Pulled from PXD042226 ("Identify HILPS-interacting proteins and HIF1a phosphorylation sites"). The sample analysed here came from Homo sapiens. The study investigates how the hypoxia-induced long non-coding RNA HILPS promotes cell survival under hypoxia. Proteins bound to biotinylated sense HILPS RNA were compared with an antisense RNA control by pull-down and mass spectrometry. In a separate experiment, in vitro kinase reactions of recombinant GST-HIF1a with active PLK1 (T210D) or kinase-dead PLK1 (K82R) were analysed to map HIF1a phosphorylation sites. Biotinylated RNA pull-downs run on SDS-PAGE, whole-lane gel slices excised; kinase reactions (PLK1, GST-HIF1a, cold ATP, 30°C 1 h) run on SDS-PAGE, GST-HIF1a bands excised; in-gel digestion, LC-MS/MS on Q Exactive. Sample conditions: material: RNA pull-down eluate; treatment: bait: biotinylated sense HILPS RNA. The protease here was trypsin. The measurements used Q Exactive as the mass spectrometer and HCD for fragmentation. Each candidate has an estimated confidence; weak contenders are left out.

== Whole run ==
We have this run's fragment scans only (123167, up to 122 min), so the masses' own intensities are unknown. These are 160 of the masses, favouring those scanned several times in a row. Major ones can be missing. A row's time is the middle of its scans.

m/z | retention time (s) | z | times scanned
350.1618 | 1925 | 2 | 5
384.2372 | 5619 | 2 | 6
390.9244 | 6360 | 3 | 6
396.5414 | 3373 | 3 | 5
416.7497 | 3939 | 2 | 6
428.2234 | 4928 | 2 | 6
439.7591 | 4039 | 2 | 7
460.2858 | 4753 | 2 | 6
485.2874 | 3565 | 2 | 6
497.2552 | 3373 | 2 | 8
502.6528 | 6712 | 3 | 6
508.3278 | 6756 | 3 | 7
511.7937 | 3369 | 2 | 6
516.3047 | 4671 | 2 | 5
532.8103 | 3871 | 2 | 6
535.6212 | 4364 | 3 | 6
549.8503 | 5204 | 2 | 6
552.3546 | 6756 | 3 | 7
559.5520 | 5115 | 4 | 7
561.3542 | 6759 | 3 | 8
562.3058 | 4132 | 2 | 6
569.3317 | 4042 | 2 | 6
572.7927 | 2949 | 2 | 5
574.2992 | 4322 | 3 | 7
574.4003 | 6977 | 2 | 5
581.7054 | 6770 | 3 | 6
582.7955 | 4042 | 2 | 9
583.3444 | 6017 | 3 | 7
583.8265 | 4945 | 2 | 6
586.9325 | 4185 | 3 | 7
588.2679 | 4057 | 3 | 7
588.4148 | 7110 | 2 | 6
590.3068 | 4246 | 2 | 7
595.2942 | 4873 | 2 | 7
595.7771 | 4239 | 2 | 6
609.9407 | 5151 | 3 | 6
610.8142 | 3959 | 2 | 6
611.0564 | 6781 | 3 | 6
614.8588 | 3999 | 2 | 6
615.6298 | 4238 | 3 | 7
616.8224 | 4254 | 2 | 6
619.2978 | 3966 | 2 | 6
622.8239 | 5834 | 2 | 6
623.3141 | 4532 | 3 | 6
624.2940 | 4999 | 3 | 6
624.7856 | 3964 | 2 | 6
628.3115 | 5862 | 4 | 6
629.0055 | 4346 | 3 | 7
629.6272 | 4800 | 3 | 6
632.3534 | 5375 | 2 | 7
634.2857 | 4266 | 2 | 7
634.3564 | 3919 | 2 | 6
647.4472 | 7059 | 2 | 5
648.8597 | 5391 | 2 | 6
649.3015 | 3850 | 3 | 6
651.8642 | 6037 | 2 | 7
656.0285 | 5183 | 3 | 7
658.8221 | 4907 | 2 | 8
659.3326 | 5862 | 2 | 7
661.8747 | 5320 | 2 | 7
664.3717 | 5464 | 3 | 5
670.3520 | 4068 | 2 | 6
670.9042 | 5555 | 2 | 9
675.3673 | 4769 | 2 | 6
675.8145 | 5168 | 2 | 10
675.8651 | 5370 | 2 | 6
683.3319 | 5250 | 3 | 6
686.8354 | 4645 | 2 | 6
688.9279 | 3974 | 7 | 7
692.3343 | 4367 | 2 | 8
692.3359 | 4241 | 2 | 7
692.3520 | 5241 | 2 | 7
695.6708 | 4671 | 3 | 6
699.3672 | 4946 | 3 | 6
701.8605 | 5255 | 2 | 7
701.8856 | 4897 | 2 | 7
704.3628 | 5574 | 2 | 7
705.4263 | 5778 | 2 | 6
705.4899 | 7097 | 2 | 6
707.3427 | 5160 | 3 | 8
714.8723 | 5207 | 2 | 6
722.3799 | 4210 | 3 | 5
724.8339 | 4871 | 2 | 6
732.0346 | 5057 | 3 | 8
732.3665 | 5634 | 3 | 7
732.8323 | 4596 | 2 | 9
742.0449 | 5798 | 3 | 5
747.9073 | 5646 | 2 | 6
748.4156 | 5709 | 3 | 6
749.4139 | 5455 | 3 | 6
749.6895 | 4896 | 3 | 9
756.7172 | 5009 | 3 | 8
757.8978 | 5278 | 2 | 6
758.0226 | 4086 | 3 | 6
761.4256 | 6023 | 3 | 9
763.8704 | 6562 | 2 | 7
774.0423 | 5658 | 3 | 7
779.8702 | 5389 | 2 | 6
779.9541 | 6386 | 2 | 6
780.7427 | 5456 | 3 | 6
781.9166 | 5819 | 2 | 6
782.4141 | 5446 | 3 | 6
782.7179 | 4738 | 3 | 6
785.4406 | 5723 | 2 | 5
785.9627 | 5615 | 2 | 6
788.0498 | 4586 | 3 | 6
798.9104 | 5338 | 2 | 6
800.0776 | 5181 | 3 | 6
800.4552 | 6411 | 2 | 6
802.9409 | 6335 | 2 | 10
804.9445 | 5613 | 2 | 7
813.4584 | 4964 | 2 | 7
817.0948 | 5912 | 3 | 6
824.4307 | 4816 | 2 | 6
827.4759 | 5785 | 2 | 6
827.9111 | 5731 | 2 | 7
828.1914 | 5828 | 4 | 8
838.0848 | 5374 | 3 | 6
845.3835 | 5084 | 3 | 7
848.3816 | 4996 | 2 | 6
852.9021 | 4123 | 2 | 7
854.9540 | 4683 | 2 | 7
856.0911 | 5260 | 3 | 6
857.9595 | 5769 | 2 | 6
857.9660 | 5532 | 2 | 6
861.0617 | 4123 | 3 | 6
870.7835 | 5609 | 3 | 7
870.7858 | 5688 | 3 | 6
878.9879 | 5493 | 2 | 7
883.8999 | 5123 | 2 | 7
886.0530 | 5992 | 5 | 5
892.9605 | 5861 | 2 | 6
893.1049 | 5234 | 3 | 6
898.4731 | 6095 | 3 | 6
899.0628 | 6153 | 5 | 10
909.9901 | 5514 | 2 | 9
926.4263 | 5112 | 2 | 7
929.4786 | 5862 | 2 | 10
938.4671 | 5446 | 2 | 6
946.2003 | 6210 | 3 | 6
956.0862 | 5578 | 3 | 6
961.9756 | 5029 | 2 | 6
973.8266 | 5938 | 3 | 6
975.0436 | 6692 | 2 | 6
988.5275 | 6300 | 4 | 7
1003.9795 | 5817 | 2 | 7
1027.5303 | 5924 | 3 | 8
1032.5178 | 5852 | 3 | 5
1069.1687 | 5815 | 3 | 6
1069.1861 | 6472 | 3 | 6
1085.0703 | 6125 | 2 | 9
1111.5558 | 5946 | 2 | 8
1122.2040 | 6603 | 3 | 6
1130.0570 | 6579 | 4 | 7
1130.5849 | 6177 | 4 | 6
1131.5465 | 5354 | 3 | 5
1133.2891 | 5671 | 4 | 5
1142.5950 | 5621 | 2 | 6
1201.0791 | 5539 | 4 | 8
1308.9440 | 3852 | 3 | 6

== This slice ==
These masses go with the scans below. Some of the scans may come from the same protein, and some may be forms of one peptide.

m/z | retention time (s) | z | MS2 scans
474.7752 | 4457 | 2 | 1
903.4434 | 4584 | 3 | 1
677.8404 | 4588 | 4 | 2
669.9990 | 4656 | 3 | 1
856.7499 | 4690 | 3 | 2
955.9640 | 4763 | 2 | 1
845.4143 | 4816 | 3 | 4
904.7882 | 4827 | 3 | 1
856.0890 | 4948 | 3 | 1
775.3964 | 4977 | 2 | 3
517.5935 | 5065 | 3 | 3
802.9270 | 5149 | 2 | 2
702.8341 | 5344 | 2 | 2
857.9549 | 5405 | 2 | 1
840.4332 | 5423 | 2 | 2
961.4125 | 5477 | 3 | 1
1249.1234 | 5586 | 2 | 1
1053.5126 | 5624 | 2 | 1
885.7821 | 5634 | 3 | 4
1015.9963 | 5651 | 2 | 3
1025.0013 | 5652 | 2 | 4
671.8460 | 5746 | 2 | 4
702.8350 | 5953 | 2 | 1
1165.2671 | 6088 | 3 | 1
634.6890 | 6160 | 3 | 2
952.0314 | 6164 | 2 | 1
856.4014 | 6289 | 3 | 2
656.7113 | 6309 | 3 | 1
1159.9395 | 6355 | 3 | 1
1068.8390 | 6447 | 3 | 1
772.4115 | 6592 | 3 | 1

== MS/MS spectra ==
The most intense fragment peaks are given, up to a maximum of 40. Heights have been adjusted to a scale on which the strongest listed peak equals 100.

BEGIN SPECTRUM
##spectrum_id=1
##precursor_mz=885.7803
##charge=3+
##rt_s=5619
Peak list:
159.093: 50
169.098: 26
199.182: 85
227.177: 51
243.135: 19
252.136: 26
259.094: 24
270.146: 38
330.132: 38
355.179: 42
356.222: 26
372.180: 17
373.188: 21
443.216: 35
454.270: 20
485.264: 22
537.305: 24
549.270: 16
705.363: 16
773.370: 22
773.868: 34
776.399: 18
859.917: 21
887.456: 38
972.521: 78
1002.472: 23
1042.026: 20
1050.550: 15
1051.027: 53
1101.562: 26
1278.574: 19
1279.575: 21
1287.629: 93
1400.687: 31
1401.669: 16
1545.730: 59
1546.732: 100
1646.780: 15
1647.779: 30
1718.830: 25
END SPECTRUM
Possible sequences:
1. IIEEAPATIATPAVFEHMEQC(cam)AVK, 90%
Source protein: Acetyl-CoA carboxylase 1 (ACACA, Q13085)
Labelled peaks: 1278.574 -> y10 | 1545.730 -> y13 | 773.370 -> y13 2+ | 1646.780 -> y14 | 227.177 -> b2 | 356.222 -> b3 | 485.264 -> b4 | 199.182 -> a2 | 252.136 -> int PAT-H2O | 270.146 -> int PAT | 330.132 -> int EEA | 372.180 -> int IEE | 443.216 -> int IEEA | 454.270 -> int PATIA | 773.868 -> y13 2+ 13C | 1279.575 -> y10 13C | 1546.732 -> y13 13C | 1647.779 -> y14 13C

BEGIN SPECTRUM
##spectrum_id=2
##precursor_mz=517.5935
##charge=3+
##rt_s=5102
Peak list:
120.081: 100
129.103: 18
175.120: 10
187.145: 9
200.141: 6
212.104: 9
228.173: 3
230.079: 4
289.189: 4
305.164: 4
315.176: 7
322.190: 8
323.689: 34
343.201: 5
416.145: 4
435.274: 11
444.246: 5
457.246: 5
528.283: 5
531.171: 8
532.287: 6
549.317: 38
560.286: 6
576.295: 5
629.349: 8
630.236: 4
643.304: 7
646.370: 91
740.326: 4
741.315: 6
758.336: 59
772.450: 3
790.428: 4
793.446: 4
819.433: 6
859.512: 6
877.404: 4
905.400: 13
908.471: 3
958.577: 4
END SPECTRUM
Possible sequences:
1. KVN(deam)NADDFPNLFR, 85%
2. KVNN(deam)ADDFPNLFR, 10%
Source protein: Acetyl-CoA carboxylase 1 (ACACA, Q13085)
Labelled peaks (top candidate): 175.120 -> y1 | 322.190 -> y2 | 435.274 -> y3 | 549.317 -> y4 | 646.370 -> y5 | 323.689 -> y5 2+ | 793.446 -> y6 | 908.471 -> y7 | 228.173 -> b2 | 343.201 -> b3 | 457.246 -> b4 | 528.283 -> b5 | 643.304 -> b6 | 758.336 -> b7 | 905.400 -> b8 | 305.164 -> y2-NH3 | 532.287 -> y4-NH3 | 629.349 -> y5-NH3 | 315.176 -> y5-NH3 2+ | 740.326 -> b7-H2O | 741.315 -> b7-NH3 | 212.104 -> int PN | 230.079 -> int N(deam)N | 416.145 -> int N(deam)NAD | 120.081 -> Imm-F

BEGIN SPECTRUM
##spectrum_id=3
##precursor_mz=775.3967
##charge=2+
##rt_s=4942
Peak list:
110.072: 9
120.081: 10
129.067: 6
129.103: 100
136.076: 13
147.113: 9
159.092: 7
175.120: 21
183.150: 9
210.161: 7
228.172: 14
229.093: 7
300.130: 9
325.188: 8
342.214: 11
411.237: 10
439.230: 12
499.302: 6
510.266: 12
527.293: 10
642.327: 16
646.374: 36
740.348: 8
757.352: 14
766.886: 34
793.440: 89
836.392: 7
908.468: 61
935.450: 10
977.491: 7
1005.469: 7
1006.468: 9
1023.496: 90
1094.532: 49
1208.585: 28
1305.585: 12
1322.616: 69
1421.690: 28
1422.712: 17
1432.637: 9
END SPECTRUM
Against scan 2, the neutral mass is about 0.98 Da lighter. The peaks in common include scan 2's b2, y1, y5, y6 and y7. Shifted by that mass: scan 2's b3 to 342.214, b5 to 527.293, b6 to 642.327, b7 to 757.352.
Possible sequences:
1. KVNNADDFPNLFR, 99%
Source protein: Acetyl-CoA carboxylase 1 (ACACA, Q13085)
Labelled peaks: 175.120 -> y1 | 646.374 -> y5 | 793.440 -> y6 | 908.468 -> y7 | 1023.496 -> y8 | 1094.532 -> y9 | 1208.585 -> y10 | 1322.616 -> y11 | 1421.690 -> y12 | 228.172 -> b2 | 342.214 -> b3 | 527.293 -> b5 | 642.327 -> b6 | 757.352 -> b7 | 1006.468 -> y8-NH3 | 1305.585 -> y11-NH3 | 210.161 -> b2-H2O | 325.188 -> b3-NH3 | 439.230 -> b4-NH3 | 510.266 -> b5-NH3 | 499.302 -> a5 | 766.886 -> p-NH3 2+ | 229.093 -> int NN | 300.130 -> int NNA | 120.081 -> Imm-F

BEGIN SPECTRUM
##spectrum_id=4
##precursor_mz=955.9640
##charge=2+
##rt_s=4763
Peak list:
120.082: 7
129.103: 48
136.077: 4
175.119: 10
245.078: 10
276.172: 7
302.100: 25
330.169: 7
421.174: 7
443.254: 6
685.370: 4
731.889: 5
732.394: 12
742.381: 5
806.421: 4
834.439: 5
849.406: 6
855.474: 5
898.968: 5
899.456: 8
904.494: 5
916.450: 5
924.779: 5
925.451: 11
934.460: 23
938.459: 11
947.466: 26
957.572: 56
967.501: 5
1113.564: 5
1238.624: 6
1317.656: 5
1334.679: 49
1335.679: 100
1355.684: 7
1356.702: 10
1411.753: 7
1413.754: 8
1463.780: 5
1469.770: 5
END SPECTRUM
Possible sequences:
1. DEGFKPSSGTVQELNFR, 90%
Source protein: Acetyl-CoA carboxylase 1 (ACACA, Q13085) (or a close relative)
Labelled peaks: 175.119 -> y1 | 806.421 -> y6 | 1334.679 -> y12 | 731.889 -> y13 2+ | 245.078 -> b2 | 302.100 -> b3 | 1317.656 -> y12-NH3 | 947.466 -> p-NH3 2+ | 120.082 -> Imm-F

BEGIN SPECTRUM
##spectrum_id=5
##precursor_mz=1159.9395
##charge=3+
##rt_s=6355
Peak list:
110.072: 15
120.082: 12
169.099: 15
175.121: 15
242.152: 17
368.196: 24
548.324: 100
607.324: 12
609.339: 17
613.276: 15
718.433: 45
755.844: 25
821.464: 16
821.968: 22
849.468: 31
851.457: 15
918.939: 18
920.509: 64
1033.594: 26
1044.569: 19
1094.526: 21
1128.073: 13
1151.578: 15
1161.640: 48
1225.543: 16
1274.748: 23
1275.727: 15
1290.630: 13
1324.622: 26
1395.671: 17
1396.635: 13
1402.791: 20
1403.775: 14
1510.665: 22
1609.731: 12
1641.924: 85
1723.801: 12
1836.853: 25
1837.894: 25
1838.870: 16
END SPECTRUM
Possible sequences:
1. LQVEHPC(cam)TEMVADVNLPAAQLQIAMGIPLYR, 99%
Source protein: Acetyl-CoA carboxylase 1 (ACACA, Q13085)
Labelled peaks: 175.121 -> y1 | 548.324 -> y4 | 718.433 -> y6 | 849.468 -> y7 | 920.509 -> y8 | 1033.594 -> y9 | 1161.640 -> y10 | 1274.748 -> y11 | 1402.791 -> y12 | 1641.924 -> y15 | 821.464 -> y15 2+ | 242.152 -> b2 | 607.324 -> b5 | 1225.543 -> b10 | 613.276 -> b10 2+ | 1324.622 -> b11 | 1395.671 -> b12 | 1510.665 -> b13 | 755.844 -> b13 2+ | 1609.731 -> b14 | 1723.801 -> b15 | 1836.853 -> b16 | 918.939 -> b16 2+ | 169.099 -> int PA | 368.196 -> int PAAQ | 609.339 -> int PAAQLQ | 110.072 -> Imm-H | 821.968 -> y15 2+ 13C

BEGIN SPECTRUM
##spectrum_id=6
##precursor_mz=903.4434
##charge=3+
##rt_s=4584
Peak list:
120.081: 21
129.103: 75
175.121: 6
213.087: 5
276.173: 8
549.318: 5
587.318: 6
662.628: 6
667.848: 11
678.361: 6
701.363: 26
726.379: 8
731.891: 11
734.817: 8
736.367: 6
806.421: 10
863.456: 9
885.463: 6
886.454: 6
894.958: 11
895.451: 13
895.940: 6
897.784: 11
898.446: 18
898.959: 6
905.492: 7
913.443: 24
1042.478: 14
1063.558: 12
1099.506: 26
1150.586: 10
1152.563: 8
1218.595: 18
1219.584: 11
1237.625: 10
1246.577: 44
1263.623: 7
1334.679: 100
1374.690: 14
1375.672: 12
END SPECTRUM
Compared with scan 4, the neutral mass is about 797.39 Da heavier. Shared peaks include that scan's y1, y6, y12 and y13 2+. Shifted by that mass: that scan's b2 to 1042.478 (b9 here), b3 to 1099.506 (b10 here).
Possible sequences:
1. RITSENPDEGFKPSSGTVQELNFR, 90%
Source protein: Acetyl-CoA carboxylase 1 (ACACA, Q13085) (or a close relative)
Labelled peaks: 175.121 -> y1 | 549.318 -> y4 | 678.361 -> y5 | 806.421 -> y6 | 905.492 -> y7 | 1063.558 -> y9 | 1150.586 -> y10 | 1237.625 -> y11 | 1334.679 -> y12 | 667.848 -> y12 2+ | 731.891 -> y13 2+ | 587.318 -> b5 | 701.363 -> b6 | 913.443 -> b8 | 1042.478 -> b9 | 1099.506 -> b10 | 1246.577 -> b11 | 736.367 -> b13 2+ | 897.784 -> p-NH3 3+ | 213.087 -> int PD | 276.173 -> int FK | 120.081 -> Imm-F

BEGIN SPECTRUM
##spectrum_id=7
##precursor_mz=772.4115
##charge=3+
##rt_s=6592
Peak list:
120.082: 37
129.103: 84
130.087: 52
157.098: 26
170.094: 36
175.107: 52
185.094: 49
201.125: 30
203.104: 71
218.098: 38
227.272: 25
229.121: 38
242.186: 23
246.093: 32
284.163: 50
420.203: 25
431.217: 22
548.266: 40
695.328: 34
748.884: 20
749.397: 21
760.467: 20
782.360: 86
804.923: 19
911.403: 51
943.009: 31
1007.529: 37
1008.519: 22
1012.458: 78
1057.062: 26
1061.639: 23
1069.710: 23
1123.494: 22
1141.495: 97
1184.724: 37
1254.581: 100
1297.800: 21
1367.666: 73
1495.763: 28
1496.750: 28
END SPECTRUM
Possible sequences:
1. TTVEYLIKLLETESFQMNR, 90%
Source protein: Acetyl-CoA carboxylase 1 (ACACA, Q13085)
Labelled peaks: 420.203 -> y3 | 548.266 -> y4 | 695.328 -> y5 | 782.360 -> y6 | 911.403 -> y7 | 1012.458 -> y8 | 1141.495 -> y9 | 1254.581 -> y10 | 1367.666 -> y11 | 1495.763 -> y12 | 804.923 -> y13 2+ | 943.009 -> y15 2+ | 1007.529 -> y16 2+ | 1057.062 -> y17 2+ | 203.104 -> b2 | 431.217 -> b4 | 1061.639 -> b9 | 1123.494 -> y9-H2O | 185.094 -> b2-H2O | 284.163 -> b3-H2O | 175.107 -> a2 | 201.125 -> int TV | 218.098 -> int MN-CO | 229.121 -> int VE | 242.186 -> int IK | 246.093 -> int MN | 120.082 -> Imm-F

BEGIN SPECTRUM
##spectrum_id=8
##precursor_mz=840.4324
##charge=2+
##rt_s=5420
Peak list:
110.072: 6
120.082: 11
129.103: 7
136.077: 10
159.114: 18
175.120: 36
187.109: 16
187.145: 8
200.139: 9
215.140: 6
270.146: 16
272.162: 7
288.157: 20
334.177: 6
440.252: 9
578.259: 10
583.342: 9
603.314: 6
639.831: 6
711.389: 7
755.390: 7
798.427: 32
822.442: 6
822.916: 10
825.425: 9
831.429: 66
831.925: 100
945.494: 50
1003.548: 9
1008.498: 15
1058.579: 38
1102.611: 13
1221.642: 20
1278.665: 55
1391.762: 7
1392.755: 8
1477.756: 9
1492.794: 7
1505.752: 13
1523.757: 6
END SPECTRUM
Possible sequences: no reliable match

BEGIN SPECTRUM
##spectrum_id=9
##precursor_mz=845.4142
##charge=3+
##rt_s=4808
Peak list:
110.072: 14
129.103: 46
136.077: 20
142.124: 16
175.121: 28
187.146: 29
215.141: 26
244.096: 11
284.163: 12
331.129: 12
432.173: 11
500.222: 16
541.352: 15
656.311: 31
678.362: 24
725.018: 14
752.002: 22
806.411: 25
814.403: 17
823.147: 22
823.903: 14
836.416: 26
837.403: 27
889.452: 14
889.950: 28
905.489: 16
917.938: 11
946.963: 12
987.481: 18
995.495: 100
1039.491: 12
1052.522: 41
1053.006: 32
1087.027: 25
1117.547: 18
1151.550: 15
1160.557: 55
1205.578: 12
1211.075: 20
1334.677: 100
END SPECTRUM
Relative to scan 6, the neutral mass is about 174.09 Da lighter. The peaks in common include scan 6's y1, y5, y6, y7 and y12.
Possible sequences:
1. ITSENPDE(-h2o)GFKPSSGTVQELNFR, 70%
2. ITSENPD(-h2o)EGFKPSSGTVQELNFR, 15%
Source protein: Acetyl-CoA carboxylase 1 (ACACA, Q13085) (or a close relative)
Labelled peaks (top candidate): 175.121 -> y1 | 678.362 -> y5 | 806.411 -> y6 | 905.489 -> y7 | 1334.677 -> y12 | 889.452 -> y16 2+ | 946.963 -> y17 2+ | 995.495 -> y18 2+ | 1052.522 -> y19 2+ | 1160.557 -> y21 2+ | 1211.075 -> y22 2+ | 215.141 -> b2 | 1151.550 -> y21-H2O 2+ | 284.163 -> b3-H2O | 187.146 -> a2 | 244.096 -> int EN | 331.129 -> int SEN | 432.173 -> int TSEN | 656.311 -> int PDE(-h2o)GFK | 889.950 -> y16 2+ 13C

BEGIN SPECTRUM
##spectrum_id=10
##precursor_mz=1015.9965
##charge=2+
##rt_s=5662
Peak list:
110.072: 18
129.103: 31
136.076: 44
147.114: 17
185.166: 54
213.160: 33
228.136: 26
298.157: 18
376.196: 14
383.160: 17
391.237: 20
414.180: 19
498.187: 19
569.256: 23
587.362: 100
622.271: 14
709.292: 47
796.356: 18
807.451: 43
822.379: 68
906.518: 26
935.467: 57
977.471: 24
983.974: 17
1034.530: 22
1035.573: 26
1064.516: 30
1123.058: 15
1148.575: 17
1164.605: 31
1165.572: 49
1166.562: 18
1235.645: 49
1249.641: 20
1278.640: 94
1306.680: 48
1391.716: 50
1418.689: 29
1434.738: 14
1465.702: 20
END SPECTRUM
Possible sequences:
1. D(-h2o)VDDGLQAAEEVGYPVMIK, 30%
2. DVD(-h2o)DGLQAAEEVGYPVMIK, 30%
3. DVDD(-h2o)GLQAAEEVGYPVMIK, 30%
Source protein: Acetyl-CoA carboxylase 1 (ACACA, Q13085)
Labelled peaks (top candidate): 147.114 -> y1 | 391.237 -> y3 | 587.362 -> y5 | 807.451 -> y7 | 906.518 -> y8 | 1035.573 -> y9 | 1164.605 -> y10 | 1235.645 -> y11 | 1306.680 -> y12 | 1434.738 -> y13 | 796.356 -> b8 | 129.103 -> y1-H2O | 136.076 -> Imm-Y

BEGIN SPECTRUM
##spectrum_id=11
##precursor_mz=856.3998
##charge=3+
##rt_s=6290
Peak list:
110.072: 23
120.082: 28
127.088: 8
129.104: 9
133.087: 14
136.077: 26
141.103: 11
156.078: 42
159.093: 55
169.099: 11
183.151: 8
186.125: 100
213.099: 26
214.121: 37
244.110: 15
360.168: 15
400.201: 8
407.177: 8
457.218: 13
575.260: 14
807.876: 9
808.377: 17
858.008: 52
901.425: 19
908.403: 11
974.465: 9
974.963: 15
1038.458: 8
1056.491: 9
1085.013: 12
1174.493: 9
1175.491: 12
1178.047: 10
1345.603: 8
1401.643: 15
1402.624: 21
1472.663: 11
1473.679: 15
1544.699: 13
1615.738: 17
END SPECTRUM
Possible sequences:
1. NVWGYFSVAAAGGLHEFADSQFGH, 99%
Source protein: Acetyl-CoA carboxylase 1 (ACACA, Q13085)
Labelled peaks: 156.078 -> y1 | 213.099 -> y2 | 360.168 -> y3 | 575.260 -> y5 | 908.403 -> y8 | 1174.493 -> y10 | 1401.643 -> y13 | 1472.663 -> y14 | 807.876 -> y16 2+ | 974.465 -> y19 2+ | 214.121 -> b2 | 400.201 -> b3 | 457.218 -> b4 | 1178.047 -> b22 2+ | 186.125 -> a2 | 244.110 -> int WG | 407.177 -> int WGY | 110.072 -> Imm-H | 120.082 -> Imm-F | 136.077 -> Imm-Y | 159.093 -> Imm-W | 808.377 -> y16 2+ 13C | 974.963 -> y19 2+ 13C | 1175.491 -> y10 13C | 1473.679 -> y14 13C

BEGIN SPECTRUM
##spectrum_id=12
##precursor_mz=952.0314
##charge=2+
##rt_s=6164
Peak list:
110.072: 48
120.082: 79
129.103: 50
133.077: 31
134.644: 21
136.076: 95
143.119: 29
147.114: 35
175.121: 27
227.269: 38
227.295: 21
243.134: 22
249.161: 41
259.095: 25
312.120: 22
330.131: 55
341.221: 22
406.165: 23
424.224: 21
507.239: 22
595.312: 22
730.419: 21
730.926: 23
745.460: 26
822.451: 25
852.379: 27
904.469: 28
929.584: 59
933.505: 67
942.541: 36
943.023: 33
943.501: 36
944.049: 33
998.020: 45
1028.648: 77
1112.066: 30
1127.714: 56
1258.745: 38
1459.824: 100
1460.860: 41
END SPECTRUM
Possible sequences:
1. EEAISNMVVALKELSIR as its M+1 isotope, 99%
Source protein: Acetyl-CoA carboxylase 1 (ACACA, Q13085) (or a close relative)
Labelled peaks: 175.121 -> y1 | 745.460 -> y6 | 929.584 -> y8 | 1028.648 -> y9 | 1127.714 -> y10 | 1258.745 -> y11 | 1459.824 -> y13 | 730.419 -> y13 2+ | 259.095 -> b2 | 330.131 -> b3 | 312.120 -> b3-H2O | 943.023 -> p-NH3 2+ | 730.926 -> y13 2+ 13C

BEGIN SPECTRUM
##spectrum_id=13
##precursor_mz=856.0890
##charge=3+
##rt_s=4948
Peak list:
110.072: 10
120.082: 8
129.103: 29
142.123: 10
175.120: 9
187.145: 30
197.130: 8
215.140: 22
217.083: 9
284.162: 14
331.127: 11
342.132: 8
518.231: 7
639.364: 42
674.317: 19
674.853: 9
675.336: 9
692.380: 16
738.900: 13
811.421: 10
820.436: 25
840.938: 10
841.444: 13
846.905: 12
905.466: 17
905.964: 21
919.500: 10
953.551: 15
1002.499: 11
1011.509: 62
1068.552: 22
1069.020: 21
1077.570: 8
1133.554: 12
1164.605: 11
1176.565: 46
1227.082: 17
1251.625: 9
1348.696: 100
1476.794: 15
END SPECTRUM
Possible sequences:
1. ITSENPDEGFKPSSGTVQE(me)LNFR, 85%
Source protein: Acetyl-CoA carboxylase 1 (ACACA, Q13085) (or a close relative)
Labelled peaks: 175.120 -> y1 | 692.380 -> y5 | 820.436 -> y6 | 919.500 -> y7 | 1077.570 -> y9 | 1164.605 -> y10 | 1251.625 -> y11 | 1348.696 -> y12 | 674.853 -> y12 2+ | 1476.794 -> y13 | 738.900 -> y13 2+ | 840.938 -> y15 2+ | 905.466 -> y16 2+ | 1011.509 -> y18 2+ | 1176.565 -> y21 2+ | 1227.082 -> y22 2+ | 215.140 -> b2 | 675.336 -> y5-NH3 | 1002.499 -> y18-H2O 2+ | 197.130 -> b2-H2O | 284.162 -> b3-H2O | 187.145 -> a2 | 217.083 -> int SE | 331.127 -> int SEN | 342.132 -> int PDE | 674.317 -> int PDEGFK | 120.082 -> Imm-F | 841.444 -> y15 2+ 13C | 905.964 -> y16 2+ 13C

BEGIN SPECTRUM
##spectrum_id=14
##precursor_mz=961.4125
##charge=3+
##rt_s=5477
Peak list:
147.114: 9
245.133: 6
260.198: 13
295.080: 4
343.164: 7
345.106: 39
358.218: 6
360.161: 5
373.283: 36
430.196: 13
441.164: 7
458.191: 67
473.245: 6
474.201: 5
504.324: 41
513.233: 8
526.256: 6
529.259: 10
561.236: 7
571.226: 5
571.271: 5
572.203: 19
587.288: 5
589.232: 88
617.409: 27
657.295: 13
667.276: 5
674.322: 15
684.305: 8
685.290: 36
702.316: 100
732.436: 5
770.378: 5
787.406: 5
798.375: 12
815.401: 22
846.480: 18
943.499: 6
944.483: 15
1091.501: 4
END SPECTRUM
Possible sequences:
1. M(ox)M(ox)YGVSPWGDSPIDFEDSAHVPC(cam)PR, 60%
Source protein: Acetyl-CoA carboxylase 1 (ACACA, Q13085), if the peptide is right
Labelled peaks: 529.259 -> y4 | 1091.501 -> y19 2+ | 295.080 -> b2

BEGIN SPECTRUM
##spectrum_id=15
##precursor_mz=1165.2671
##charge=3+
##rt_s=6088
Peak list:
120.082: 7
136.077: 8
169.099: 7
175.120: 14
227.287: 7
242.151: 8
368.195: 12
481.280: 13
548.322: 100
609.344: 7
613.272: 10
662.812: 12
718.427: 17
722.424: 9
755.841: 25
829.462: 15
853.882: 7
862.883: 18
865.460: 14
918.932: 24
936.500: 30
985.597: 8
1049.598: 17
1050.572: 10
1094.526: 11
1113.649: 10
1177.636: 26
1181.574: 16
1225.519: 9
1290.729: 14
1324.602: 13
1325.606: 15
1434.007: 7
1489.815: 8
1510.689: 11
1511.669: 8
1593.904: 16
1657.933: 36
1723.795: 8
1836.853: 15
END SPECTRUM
Relative to scan 5, the neutral mass is about 15.98 Da heavier. Recurring here: that scan's b13, b13 2+, b15, b16, b16 2+, y1, y4 and y6. Moved by the same mass: that scan's y7 to 865.460, y8 to 936.500, y9 to 1049.598, y10 to 1177.636, y11 to 1290.729.
Possible sequences:
1. LQVEHPC(cam)TEMVADVNLPAAQLQIAM(ox)GIPLYR, 99%
Source protein: Acetyl-CoA carboxylase 1 (ACACA, Q13085)
Labelled peaks: 175.120 -> y1 | 548.322 -> y4 | 718.427 -> y6 | 865.460 -> y7 | 936.500 -> y8 | 1049.598 -> y9 | 1177.636 -> y10 | 1290.729 -> y11 | 1489.815 -> y13 | 1657.933 -> y15 | 829.462 -> y15 2+ | 242.151 -> b2 | 1225.519 -> b10 | 613.272 -> b10 2+ | 1324.602 -> b11 | 662.812 -> b11 2+ | 1510.689 -> b13 | 755.841 -> b13 2+ | 1723.795 -> b15 | 1836.853 -> b16 | 918.932 -> b16 2+ | 1113.649 -> y10-CH4SO | 853.882 -> b15-NH3 2+ | 169.099 -> int PA | 368.195 -> int PAAQ | 481.280 -> int PAAQL | 136.077 -> Imm-Y | 1325.606 -> b11 13C

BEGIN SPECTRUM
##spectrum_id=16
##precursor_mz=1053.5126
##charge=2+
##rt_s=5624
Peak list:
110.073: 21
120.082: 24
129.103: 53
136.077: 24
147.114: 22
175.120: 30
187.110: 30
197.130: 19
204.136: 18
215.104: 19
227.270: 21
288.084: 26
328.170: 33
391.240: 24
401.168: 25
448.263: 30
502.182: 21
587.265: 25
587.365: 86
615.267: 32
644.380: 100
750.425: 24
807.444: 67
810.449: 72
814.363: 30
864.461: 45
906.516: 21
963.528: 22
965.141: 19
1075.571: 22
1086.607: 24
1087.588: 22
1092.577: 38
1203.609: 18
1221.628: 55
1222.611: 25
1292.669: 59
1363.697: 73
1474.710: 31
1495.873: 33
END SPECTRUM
Possible sequences:
1. DVDDGLQAAEE(cam)VGYPVMIK, 70%
Source protein: Acetyl-CoA carboxylase 1 (ACACA, Q13085), if the peptide is right
Labelled peaks: 147.114 -> y1 | 391.240 -> y3 | 587.365 -> y5 | 750.425 -> y6 | 807.444 -> y7 | 906.516 -> y8 | 1092.577 -> y9 | 1221.628 -> y10 | 1292.669 -> y11 | 1363.697 -> y12 | 215.104 -> b2 | 502.182 -> b5 | 615.267 -> b6 | 814.363 -> b8 | 129.103 -> y1-H2O | 1203.609 -> y10-H2O | 187.110 -> a2 | 197.130 -> int PV | 288.084 -> int DDG | 328.170 -> int PVM | 401.168 -> int DDGL | 136.077 -> Imm-Y

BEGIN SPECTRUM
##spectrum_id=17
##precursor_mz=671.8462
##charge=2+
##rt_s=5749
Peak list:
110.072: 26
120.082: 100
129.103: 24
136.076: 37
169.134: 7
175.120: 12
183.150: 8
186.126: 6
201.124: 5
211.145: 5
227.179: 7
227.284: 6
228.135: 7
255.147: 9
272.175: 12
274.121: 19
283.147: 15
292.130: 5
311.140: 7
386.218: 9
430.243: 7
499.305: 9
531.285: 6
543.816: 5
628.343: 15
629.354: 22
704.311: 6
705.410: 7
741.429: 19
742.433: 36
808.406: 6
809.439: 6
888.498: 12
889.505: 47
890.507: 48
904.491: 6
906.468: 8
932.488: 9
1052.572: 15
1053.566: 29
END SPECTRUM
Possible sequences:
1. GSFYFLELNPR, 99%
Source protein: Acetyl-CoA carboxylase 1 (ACACA, Q13085)
Labelled peaks: 175.120 -> y1 | 272.175 -> y2 | 386.218 -> y3 | 499.305 -> y4 | 628.343 -> y5 | 741.429 -> y6 | 888.498 -> y7 | 292.130 -> b3 | 255.147 -> y2-NH3 | 274.121 -> b3-H2O | 228.135 -> int LN | 283.147 -> int FY-CO | 311.140 -> int FY | 120.082 -> Imm-F | 136.076 -> Imm-Y

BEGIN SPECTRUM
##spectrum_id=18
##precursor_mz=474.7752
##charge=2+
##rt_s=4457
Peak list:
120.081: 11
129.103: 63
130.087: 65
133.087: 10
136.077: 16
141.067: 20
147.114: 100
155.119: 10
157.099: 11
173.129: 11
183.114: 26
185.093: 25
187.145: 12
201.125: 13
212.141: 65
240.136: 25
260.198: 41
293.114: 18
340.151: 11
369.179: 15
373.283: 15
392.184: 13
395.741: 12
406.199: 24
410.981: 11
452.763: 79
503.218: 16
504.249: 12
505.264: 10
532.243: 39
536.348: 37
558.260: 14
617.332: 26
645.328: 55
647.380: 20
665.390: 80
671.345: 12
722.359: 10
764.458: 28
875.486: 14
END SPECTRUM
Possible sequences:
1. TT(-h2o)VEYLIK, 45%
2. T(-h2o)TVEYLIK, 45%
Source protein: Acetyl-CoA carboxylase 1 (ACACA, Q13085)
Labelled peaks (top candidate): 147.114 -> y1 | 260.198 -> y2 | 373.283 -> y3 | 536.348 -> y4 | 665.390 -> y5 | 764.458 -> y6 | 185.093 -> b2 | 129.103 -> y1-H2O | 130.087 -> y1-NH3 | 647.380 -> y5-H2O | 558.260 -> b5-H2O | 671.345 -> b6-H2O | 157.099 -> a2 | 155.119 -> int T(-h2o)V-CO | 183.114 -> int T(-h2o)V | 293.114 -> int EY | 392.184 -> int VEY | 406.199 -> int EYL | 136.077 -> Imm-Y

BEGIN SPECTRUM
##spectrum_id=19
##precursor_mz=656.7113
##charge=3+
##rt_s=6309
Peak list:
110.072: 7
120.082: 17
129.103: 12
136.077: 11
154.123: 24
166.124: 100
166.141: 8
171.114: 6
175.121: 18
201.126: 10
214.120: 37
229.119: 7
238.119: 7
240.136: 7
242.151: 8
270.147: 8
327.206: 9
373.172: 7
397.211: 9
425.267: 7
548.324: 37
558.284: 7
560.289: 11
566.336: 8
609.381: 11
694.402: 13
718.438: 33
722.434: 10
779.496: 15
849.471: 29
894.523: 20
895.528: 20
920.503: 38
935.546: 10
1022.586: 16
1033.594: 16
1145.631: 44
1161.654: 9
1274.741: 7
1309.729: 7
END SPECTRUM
Against scan 5, this peptide measures about 1509.68 Da lighter. The peaks in common include scan 5's y1, y4, y6, y7, y8, y9, y10 and y11. Shifted by that mass: scan 5's b15 to 214.120 (b2 here).
Possible sequences:
1. VNLPAAQLQIAMGIPLYR, 99%
Source protein: Acetyl-CoA carboxylase 1 (ACACA, Q13085)
Labelled peaks: 175.121 -> y1 | 548.324 -> y4 | 718.438 -> y6 | 849.471 -> y7 | 920.503 -> y8 | 1033.594 -> y9 | 1161.654 -> y10 | 1274.741 -> y11 | 214.120 -> b2 | 327.206 -> b3 | 566.336 -> b6 | 694.402 -> b7 | 935.546 -> b9 | 171.114 -> int GI | 240.136 -> int PAA | 242.151 -> int QL | 136.077 -> Imm-Y

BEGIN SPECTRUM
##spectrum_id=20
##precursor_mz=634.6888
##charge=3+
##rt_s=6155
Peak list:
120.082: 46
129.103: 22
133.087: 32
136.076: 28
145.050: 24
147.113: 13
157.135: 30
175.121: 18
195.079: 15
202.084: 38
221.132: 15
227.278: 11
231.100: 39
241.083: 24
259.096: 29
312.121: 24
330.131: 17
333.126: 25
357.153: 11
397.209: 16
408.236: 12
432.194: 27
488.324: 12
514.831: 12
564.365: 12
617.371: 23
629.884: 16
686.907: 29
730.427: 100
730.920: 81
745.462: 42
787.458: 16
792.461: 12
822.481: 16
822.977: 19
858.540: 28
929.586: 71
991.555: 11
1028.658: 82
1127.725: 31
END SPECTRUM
Possible sequences:
1. EEAISNMVVALKELSIR, 99%
Source protein: Acetyl-CoA carboxylase 1 (ACACA, Q13085) (or a close relative)
Labelled peaks: 175.121 -> y1 | 488.324 -> y4 | 617.371 -> y5 | 745.462 -> y6 | 858.540 -> y7 | 929.586 -> y8 | 1028.658 -> y9 | 514.831 -> y9 2+ | 1127.725 -> y10 | 564.365 -> y10 2+ | 629.884 -> y11 2+ | 686.907 -> y12 2+ | 730.427 -> y13 2+ | 822.481 -> y15 2+ | 259.096 -> b2 | 330.131 -> b3 | 241.083 -> b2-H2O | 312.121 -> b3-H2O | 231.100 -> a2 | 202.084 -> int SN | 333.126 -> int SNM | 432.194 -> int SNMV | 822.977 -> y15 2+ 13C

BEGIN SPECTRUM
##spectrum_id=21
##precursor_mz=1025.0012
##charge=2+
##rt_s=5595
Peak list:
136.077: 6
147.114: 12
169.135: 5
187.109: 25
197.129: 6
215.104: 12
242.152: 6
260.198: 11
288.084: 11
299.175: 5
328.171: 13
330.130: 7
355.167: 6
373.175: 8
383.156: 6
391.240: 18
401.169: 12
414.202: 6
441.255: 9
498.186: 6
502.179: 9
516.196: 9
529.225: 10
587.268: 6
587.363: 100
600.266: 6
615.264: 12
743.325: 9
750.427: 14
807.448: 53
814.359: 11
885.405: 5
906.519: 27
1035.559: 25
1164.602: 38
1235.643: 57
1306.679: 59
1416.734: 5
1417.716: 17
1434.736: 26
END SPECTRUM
Possible sequences:
1. DVDDGLQAAEEVGYPVMIK, 99%
Source protein: Acetyl-CoA carboxylase 1 (ACACA, Q13085)
Labelled peaks: 147.114 -> y1 | 260.198 -> y2 | 391.240 -> y3 | 587.363 -> y5 | 750.427 -> y6 | 807.448 -> y7 | 906.519 -> y8 | 1035.559 -> y9 | 1164.602 -> y10 | 1235.643 -> y11 | 1306.679 -> y12 | 1434.736 -> y13 | 215.104 -> b2 | 330.130 -> b3 | 502.179 -> b5 | 615.264 -> b6 | 743.325 -> b7 | 814.359 -> b8 | 885.405 -> b9 | 1416.734 -> y13-H2O | 1417.716 -> y13-NH3 | 187.109 -> a2 | 587.268 -> a6 | 169.135 -> int PV-CO | 197.129 -> int PV | 242.152 -> int LQ | 288.084 -> int DDG | 299.175 -> int GLQ | 328.171 -> int PVM | 401.169 -> int DDGL | 414.202 -> int DGLQ | 441.255 -> int PVMI | 136.077 -> Imm-Y

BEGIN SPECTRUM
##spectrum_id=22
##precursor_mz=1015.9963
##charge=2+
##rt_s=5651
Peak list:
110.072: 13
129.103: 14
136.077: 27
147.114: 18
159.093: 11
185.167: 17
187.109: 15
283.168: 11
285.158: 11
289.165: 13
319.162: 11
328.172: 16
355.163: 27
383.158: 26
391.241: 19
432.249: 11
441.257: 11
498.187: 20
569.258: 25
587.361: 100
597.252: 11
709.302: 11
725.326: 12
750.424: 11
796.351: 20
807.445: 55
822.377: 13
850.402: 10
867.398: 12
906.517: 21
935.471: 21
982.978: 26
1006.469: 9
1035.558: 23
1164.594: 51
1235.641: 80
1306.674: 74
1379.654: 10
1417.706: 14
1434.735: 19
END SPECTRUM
Possible sequences:
1. D(-h2o)VDDGLQAAEEVGYPVMIK, 30%
2. DVD(-h2o)DGLQAAEEVGYPVMIK, 30%
3. DVDD(-h2o)GLQAAEEVGYPVMIK, 30%
Source protein: Acetyl-CoA carboxylase 1 (ACACA, Q13085)
Labelled peaks (top candidate): 147.114 -> y1 | 391.241 -> y3 | 587.361 -> y5 | 750.424 -> y6 | 807.445 -> y7 | 906.517 -> y8 | 1035.558 -> y9 | 1164.594 -> y10 | 1235.641 -> y11 | 1306.674 -> y12 | 1434.735 -> y13 | 597.252 -> b6 | 796.351 -> b8 | 867.398 -> b9 | 129.103 -> y1-H2O | 1417.706 -> y13-NH3 | 569.258 -> a6 | 328.172 -> int PVM | 441.257 -> int PVMI | 136.077 -> Imm-Y

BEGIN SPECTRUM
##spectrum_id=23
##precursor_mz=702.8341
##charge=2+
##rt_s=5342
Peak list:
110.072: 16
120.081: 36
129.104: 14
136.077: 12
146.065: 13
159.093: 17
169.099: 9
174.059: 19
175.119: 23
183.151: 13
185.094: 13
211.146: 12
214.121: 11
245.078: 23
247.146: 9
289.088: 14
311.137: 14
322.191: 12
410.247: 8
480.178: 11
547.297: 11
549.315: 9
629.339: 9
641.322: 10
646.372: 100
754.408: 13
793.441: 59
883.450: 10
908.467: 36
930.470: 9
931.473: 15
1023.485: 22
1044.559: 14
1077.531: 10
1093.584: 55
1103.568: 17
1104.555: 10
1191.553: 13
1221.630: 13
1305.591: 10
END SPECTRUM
Against scan 3, this peptide measures about 145.13 Da lighter. The peaks in common include that scan's y1, y5, y6, y7 and y8.
Possible sequences:
1. VNN(-nh3)ADDFPNLFR, 75%
Source protein: Acetyl-CoA carboxylase 1 (ACACA, Q13085), if the peptide is right
Labelled peaks: 175.119 -> y1 | 322.191 -> y2 | 549.315 -> y4 | 646.372 -> y5 | 793.441 -> y6 | 908.467 -> y7 | 1023.485 -> y8 | 1191.553 -> y10 | 1305.591 -> y11 | 214.121 -> b2 | 311.137 -> b3 | 629.339 -> y5-NH3 | 480.178 -> b5-NH3 | 120.081 -> Imm-F

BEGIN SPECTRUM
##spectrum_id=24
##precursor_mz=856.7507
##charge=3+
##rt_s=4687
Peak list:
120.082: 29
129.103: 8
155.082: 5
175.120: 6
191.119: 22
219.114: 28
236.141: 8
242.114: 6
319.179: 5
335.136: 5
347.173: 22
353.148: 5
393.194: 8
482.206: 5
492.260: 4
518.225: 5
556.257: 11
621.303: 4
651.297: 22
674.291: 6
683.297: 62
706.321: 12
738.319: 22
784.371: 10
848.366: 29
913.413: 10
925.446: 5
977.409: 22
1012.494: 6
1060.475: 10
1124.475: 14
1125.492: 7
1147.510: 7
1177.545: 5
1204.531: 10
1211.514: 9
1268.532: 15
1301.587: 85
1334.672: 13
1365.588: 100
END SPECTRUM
Possible sequences:
1. ITSENP(ox)DEGFKPSSGTVQELNFR, 35%
Source protein: Acetyl-CoA carboxylase 1 (ACACA, Q13085) (or a close relative), if the peptide is right
Labelled peaks: 175.120 -> y1 | 1334.672 -> y12 | 1012.494 -> y18 2+ | 1177.545 -> y21 2+ | 120.082 -> Imm-F

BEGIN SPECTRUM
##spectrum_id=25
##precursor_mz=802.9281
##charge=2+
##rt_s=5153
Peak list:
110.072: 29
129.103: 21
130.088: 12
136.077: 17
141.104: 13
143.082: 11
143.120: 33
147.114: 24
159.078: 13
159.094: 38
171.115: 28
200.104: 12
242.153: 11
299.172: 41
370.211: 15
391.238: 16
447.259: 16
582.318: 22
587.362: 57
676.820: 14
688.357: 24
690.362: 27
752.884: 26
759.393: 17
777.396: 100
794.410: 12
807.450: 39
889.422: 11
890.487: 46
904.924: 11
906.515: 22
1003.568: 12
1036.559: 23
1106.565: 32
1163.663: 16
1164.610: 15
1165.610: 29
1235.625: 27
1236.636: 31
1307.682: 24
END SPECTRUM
Relative to scan 21, this peptide measures about 444.15 Da lighter. Shared peaks include scan 21's y1, y3, y5, y7, y8, y10 and y11. Shifted by that mass: scan 21's b6 to 171.115 (b2 here), b7 to 299.172 (b3 here), b8 to 370.211 (b4 here).
Possible sequences:
1. GLQAAEEVGYPVMIK, 99%
Source protein: Acetyl-CoA carboxylase 1 (ACACA, Q13085)
Labelled peaks: 147.114 -> y1 | 391.238 -> y3 | 587.362 -> y5 | 807.450 -> y7 | 906.515 -> y8 | 1164.610 -> y10 | 1235.625 -> y11 | 171.115 -> b2 | 299.172 -> b3 | 370.211 -> b4 | 129.103 -> y1-H2O | 130.088 -> y1-NH3 | 143.120 -> a2 | 794.410 -> p-NH3 2+ | 136.077 -> Imm-Y | 1236.636 -> y11 13C

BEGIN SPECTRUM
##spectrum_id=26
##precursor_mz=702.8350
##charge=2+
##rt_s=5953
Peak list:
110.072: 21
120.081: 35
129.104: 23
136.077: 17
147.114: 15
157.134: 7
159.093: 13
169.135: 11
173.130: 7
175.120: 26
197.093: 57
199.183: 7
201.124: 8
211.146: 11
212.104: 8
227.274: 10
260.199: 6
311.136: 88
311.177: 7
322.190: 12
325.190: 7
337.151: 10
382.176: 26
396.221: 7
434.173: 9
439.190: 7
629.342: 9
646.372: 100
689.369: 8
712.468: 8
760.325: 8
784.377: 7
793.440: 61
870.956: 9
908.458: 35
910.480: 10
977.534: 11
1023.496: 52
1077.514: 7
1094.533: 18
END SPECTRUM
Against scan 3, the neutral mass is about 145.12 Da lighter. The peaks in common include scan 3's y1, y5, y6, y8 and y9. Moved by the same mass: scan 3's b3 to 197.093 (b2 here), b5 to 382.176 (b4 here).
Possible sequences:
1. VN(-nh3)NADDFPNLFR, 70%
Source protein: Acetyl-CoA carboxylase 1 (ACACA, Q13085), if the peptide is right
Labelled peaks: 175.120 -> y1 | 322.190 -> y2 | 646.372 -> y5 | 793.440 -> y6 | 1023.496 -> y8 | 1094.533 -> y9 | 197.093 -> b2 | 311.136 -> b3 | 382.176 -> b4 | 629.342 -> y5-NH3 | 1077.514 -> y9-NH3 | 212.104 -> int PN | 325.190 -> int PNL | 120.081 -> Imm-F

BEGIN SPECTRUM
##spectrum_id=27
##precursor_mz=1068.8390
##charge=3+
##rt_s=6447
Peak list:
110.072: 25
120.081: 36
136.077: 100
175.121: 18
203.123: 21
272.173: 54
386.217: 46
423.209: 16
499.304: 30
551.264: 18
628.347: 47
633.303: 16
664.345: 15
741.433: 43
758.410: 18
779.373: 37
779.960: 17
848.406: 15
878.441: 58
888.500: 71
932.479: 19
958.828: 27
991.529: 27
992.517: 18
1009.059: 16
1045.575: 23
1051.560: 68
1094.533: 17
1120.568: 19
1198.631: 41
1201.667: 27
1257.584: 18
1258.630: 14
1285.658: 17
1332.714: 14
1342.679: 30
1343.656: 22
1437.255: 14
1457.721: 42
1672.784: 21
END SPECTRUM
Possible sequences: none found

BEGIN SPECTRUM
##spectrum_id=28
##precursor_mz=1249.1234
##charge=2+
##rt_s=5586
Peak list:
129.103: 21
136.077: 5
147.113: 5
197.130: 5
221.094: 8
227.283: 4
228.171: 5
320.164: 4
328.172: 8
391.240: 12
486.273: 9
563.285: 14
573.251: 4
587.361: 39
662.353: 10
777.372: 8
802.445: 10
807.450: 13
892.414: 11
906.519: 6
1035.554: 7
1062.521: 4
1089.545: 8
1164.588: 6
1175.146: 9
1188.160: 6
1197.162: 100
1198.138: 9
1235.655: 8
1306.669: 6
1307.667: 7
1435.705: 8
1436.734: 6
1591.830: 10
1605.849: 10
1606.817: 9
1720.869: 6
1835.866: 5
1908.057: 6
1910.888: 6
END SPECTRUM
Compared with scan 21, the neutral mass is about 448.24 Da heavier. The peaks in common include that scan's y3, y5, y7, y8, y9, y10, y11 and y12.
Possible sequences:
1. GYVKDVDDGLQ(deam)AAEEVGYPVMIK, 95%
Source protein: Acetyl-CoA carboxylase 1 (ACACA, Q13085)
Labelled peaks: 147.113 -> y1 | 391.240 -> y3 | 587.361 -> y5 | 807.450 -> y7 | 906.519 -> y8 | 1035.554 -> y9 | 1164.588 -> y10 | 1235.655 -> y11 | 1306.669 -> y12 | 1435.705 -> y13 | 1605.849 -> y15 | 1720.869 -> y16 | 1835.866 -> y17 | 1089.545 -> y20 2+ | 221.094 -> b2 | 320.164 -> b3 | 563.285 -> b5 | 662.353 -> b6 | 777.372 -> b7 | 892.414 -> b8 | 1062.521 -> b10 | 1910.888 -> b18 | 129.103 -> y1-H2O | 197.130 -> int PV | 228.171 -> int VK | 328.172 -> int PVM | 136.077 -> Imm-Y | 1307.667 -> y12 13C

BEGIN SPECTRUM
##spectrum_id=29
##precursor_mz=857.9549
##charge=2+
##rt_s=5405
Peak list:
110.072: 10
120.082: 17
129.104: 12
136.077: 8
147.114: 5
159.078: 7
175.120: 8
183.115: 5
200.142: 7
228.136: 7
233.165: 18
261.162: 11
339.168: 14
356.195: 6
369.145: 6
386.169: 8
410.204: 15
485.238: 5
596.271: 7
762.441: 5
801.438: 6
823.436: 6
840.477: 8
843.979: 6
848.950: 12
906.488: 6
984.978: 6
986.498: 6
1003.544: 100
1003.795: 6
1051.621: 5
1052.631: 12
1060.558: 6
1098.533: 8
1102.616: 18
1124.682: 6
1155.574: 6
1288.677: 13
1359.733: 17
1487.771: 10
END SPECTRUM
Possible sequences:
1. QVQAE(cam)VPGSPIFVMR, 90%
Source protein: Acetyl-CoA carboxylase 1 (ACACA, Q13085)
Labelled peaks: 175.120 -> y1 | 762.441 -> y6 | 906.488 -> y8 | 1003.544 -> y9 | 1102.616 -> y10 | 1288.677 -> y11 | 1359.733 -> y12 | 1487.771 -> y13 | 228.136 -> b2 | 356.195 -> b3 | 339.168 -> b3-NH3 | 410.204 -> b4-NH3 | 596.271 -> b5-NH3 | 200.142 -> a2 | 848.950 -> p-H2O 2+ | 233.165 -> int IF-CO | 261.162 -> int IF | 386.169 -> int QAE(cam) | 485.238 -> int VQAE(cam) | 120.082 -> Imm-F

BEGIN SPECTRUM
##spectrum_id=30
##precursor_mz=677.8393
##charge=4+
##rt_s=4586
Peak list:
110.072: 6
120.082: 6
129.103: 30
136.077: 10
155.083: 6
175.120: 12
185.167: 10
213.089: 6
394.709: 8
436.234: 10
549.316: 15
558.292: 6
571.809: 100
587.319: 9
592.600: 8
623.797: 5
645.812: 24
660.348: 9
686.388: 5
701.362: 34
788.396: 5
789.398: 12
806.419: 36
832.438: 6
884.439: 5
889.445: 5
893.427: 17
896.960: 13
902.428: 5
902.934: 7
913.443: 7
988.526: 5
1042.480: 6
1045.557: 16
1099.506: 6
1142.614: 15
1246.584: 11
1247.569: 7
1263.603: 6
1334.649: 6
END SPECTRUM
The same neutral mass as scan 6, in a different charge state and at about the same time. Shared peaks include that scan's b6, b8, b9, b10, b11, y1, y4 and y6.
Possible sequences:
1. RITSENPDEGFKPSSGTVQELNFR, 99%
Source protein: Acetyl-CoA carboxylase 1 (ACACA, Q13085) (or a close relative)
Labelled peaks: 175.120 -> y1 | 436.234 -> y3 | 549.316 -> y4 | 806.419 -> y6 | 587.319 -> b5 | 701.362 -> b6 | 913.443 -> b8 | 1042.480 -> b9 | 1099.506 -> b10 | 1246.584 -> b11 | 623.797 -> b11 2+ | 902.428 -> b17 2+ | 660.348 -> y5-H2O | 788.396 -> y6-H2O | 789.398 -> y6-NH3 | 394.709 -> y6-H2O 2+ | 988.526 -> y8-H2O | 1045.557 -> y9-H2O | 889.445 -> y16-H2O 2+ | 893.427 -> b17-H2O 2+ | 213.089 -> int PD | 120.082 -> Imm-F | 902.934 -> b17 2+ 13C

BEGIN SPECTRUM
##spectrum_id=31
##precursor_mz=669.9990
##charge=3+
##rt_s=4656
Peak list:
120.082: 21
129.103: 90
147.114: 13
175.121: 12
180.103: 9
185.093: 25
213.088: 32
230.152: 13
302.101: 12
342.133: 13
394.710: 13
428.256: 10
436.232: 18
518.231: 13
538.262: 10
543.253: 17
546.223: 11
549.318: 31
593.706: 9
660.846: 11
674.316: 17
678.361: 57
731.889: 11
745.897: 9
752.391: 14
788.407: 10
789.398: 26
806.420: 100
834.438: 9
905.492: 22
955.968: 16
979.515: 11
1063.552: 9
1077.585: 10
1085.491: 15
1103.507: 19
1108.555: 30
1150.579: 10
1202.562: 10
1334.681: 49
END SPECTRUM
Relative to scan 4, the neutral mass is about 97.06 Da heavier. Recurring here: scan 4's y1, y6, y12 and y13 2+. Moved by the same mass: scan 4's b2 to 342.133 (b3 here).
Possible sequences:
1. PDEGFKPSSGTVQELNFR, 99%
Source protein: Acetyl-CoA carboxylase 1 (ACACA, Q13085) (or a close relative)
Labelled peaks: 175.121 -> y1 | 436.232 -> y3 | 549.318 -> y4 | 678.361 -> y5 | 806.420 -> y6 | 905.492 -> y7 | 1063.552 -> y9 | 1150.579 -> y10 | 1334.681 -> y12 | 731.889 -> y13 2+ | 955.968 -> y17 2+ | 213.088 -> b2 | 342.133 -> b3 | 546.223 -> b5 | 674.316 -> b6 | 1103.507 -> b11 | 1202.562 -> b12 | 788.407 -> y6-H2O | 789.398 -> y6-NH3 | 394.710 -> y6-H2O 2+ | 1085.491 -> b11-H2O | 543.253 -> b11-H2O 2+ | 185.093 -> a2 | 518.231 -> a5 | 302.101 -> int DEG | 120.082 -> Imm-F

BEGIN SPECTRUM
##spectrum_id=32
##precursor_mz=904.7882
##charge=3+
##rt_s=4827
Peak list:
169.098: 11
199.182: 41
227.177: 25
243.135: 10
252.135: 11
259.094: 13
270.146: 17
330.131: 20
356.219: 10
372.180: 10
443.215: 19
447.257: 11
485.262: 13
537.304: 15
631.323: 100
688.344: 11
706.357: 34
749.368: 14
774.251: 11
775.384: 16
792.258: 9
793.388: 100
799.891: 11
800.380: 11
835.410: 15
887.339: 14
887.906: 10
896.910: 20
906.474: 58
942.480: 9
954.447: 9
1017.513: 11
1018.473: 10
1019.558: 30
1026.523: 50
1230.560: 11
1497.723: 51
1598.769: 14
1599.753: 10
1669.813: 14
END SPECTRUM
Possible sequences:
1. IIEEAPATIATPAVFEH(cam)MEQC(cam)AVK, 15%
2. IIEEAPATIATPAVFEHME(cam)QC(cam)AVK, 10%
3. IIEEAPATIATPAVFE(cam)HMEQC(cam)AVK, 5%
4. IIEEAPATIATPAVFEHM(cam)EQC(cam)AVK, 5%
Source protein: Acetyl-CoA carboxylase 1 (ACACA, Q13085), if the peptide is right
Labelled peaks (top candidate): 887.906 -> y15 2+ | 227.177 -> b2 | 356.219 -> b3 | 485.262 -> b4 | 199.182 -> a2

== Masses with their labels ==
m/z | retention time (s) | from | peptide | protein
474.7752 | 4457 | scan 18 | TT(-h2o)VEYLIK (site uncertain) | ACACA
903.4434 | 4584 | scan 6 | RITSENPDEGFKPSSGTVQELNFR | ACACA (or a close relative)
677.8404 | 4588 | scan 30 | RITSENPDEGFKPSSGTVQELNFR | ACACA (or a close relative)
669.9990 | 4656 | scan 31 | PDEGFKPSSGTVQELNFR | ACACA (or a close relative)
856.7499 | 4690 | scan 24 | ITSENP(ox)DEGFKPSSGTVQELNFR (only a guess) | ACACA (or a close relative), if the peptide is right
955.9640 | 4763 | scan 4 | DEGFKPSSGTVQELNFR | ACACA (or a close relative)
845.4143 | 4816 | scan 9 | ITSENPDE(-h2o)GFKPSSGTVQELNFR (site uncertain) | ACACA (or a close relative)
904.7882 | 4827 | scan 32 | IIEEAPATIATPAVFEH(cam)MEQC(cam)AVK (only a guess) | ACACA, if the peptide is right
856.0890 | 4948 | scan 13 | ITSENPDEGFKPSSGTVQE(me)LNFR | ACACA (or a close relative)
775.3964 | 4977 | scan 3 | KVNNADDFPNLFR | ACACA
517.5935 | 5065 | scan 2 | KVN(deam)NADDFPNLFR (site uncertain) | ACACA
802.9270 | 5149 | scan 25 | GLQAAEEVGYPVMIK | ACACA
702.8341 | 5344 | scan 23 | VNN(-nh3)ADDFPNLFR (uncertain) | ACACA, if the peptide is right
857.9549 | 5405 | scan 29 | QVQAE(cam)VPGSPIFVMR | ACACA
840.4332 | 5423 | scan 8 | not assigned | -
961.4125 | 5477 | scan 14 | M(ox)M(ox)YGVSPWGDSPIDFEDSAHVPC(cam)PR (uncertain) | ACACA, if the peptide is right
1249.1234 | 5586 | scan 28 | GYVKDVDDGLQ(deam)AAEEVGYPVMIK | ACACA
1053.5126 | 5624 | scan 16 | DVDDGLQAAEE(cam)VGYPVMIK (uncertain) | ACACA, if the peptide is right
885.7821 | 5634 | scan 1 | IIEEAPATIATPAVFEHMEQC(cam)AVK | ACACA
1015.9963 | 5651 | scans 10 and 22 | D(-h2o)VDDGLQAAEEVGYPVMIK (site uncertain) | ACACA
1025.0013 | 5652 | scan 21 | DVDDGLQAAEEVGYPVMIK | ACACA
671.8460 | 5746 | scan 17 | GSFYFLELNPR | ACACA
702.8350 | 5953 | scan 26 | VN(-nh3)NADDFPNLFR (uncertain) | ACACA, if the peptide is right
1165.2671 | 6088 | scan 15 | LQVEHPC(cam)TEMVADVNLPAAQLQIAM(ox)GIPLYR | ACACA
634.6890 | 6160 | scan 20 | EEAISNMVVALKELSIR | ACACA (or a close relative)
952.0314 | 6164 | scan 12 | EEAISNMVVALKELSIR as its M+1 isotope | ACACA (or a close relative)
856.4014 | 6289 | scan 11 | NVWGYFSVAAAGGLHEFADSQFGH | ACACA
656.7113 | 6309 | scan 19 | VNLPAAQLQIAMGIPLYR | ACACA
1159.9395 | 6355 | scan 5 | LQVEHPC(cam)TEMVADVNLPAAQLQIAMGIPLYR | ACACA
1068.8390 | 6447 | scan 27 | not assigned | -
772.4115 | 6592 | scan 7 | TTVEYLIKLLETESFQMNR | ACACA

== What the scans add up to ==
- Scans 1, 2, 3, 4, 5, 6, 7, 9, 10, 11, 12, 13, 15, 17, 18, 19, 20, 21, 22, 25, 28, 29, 30 and 31: 17 peptides of Acetyl-CoA carboxylase 1 (ACACA, Q13085). These scans cover residues 289-311, 323-350, 387-410, 431-472, 509-532, 536-559, 568-584 and 589-607 of its 2346 residues. 5 of the peptides could also come from a close relative. Scans 14, 16, 23, 24, 26 and 32 may belong here too.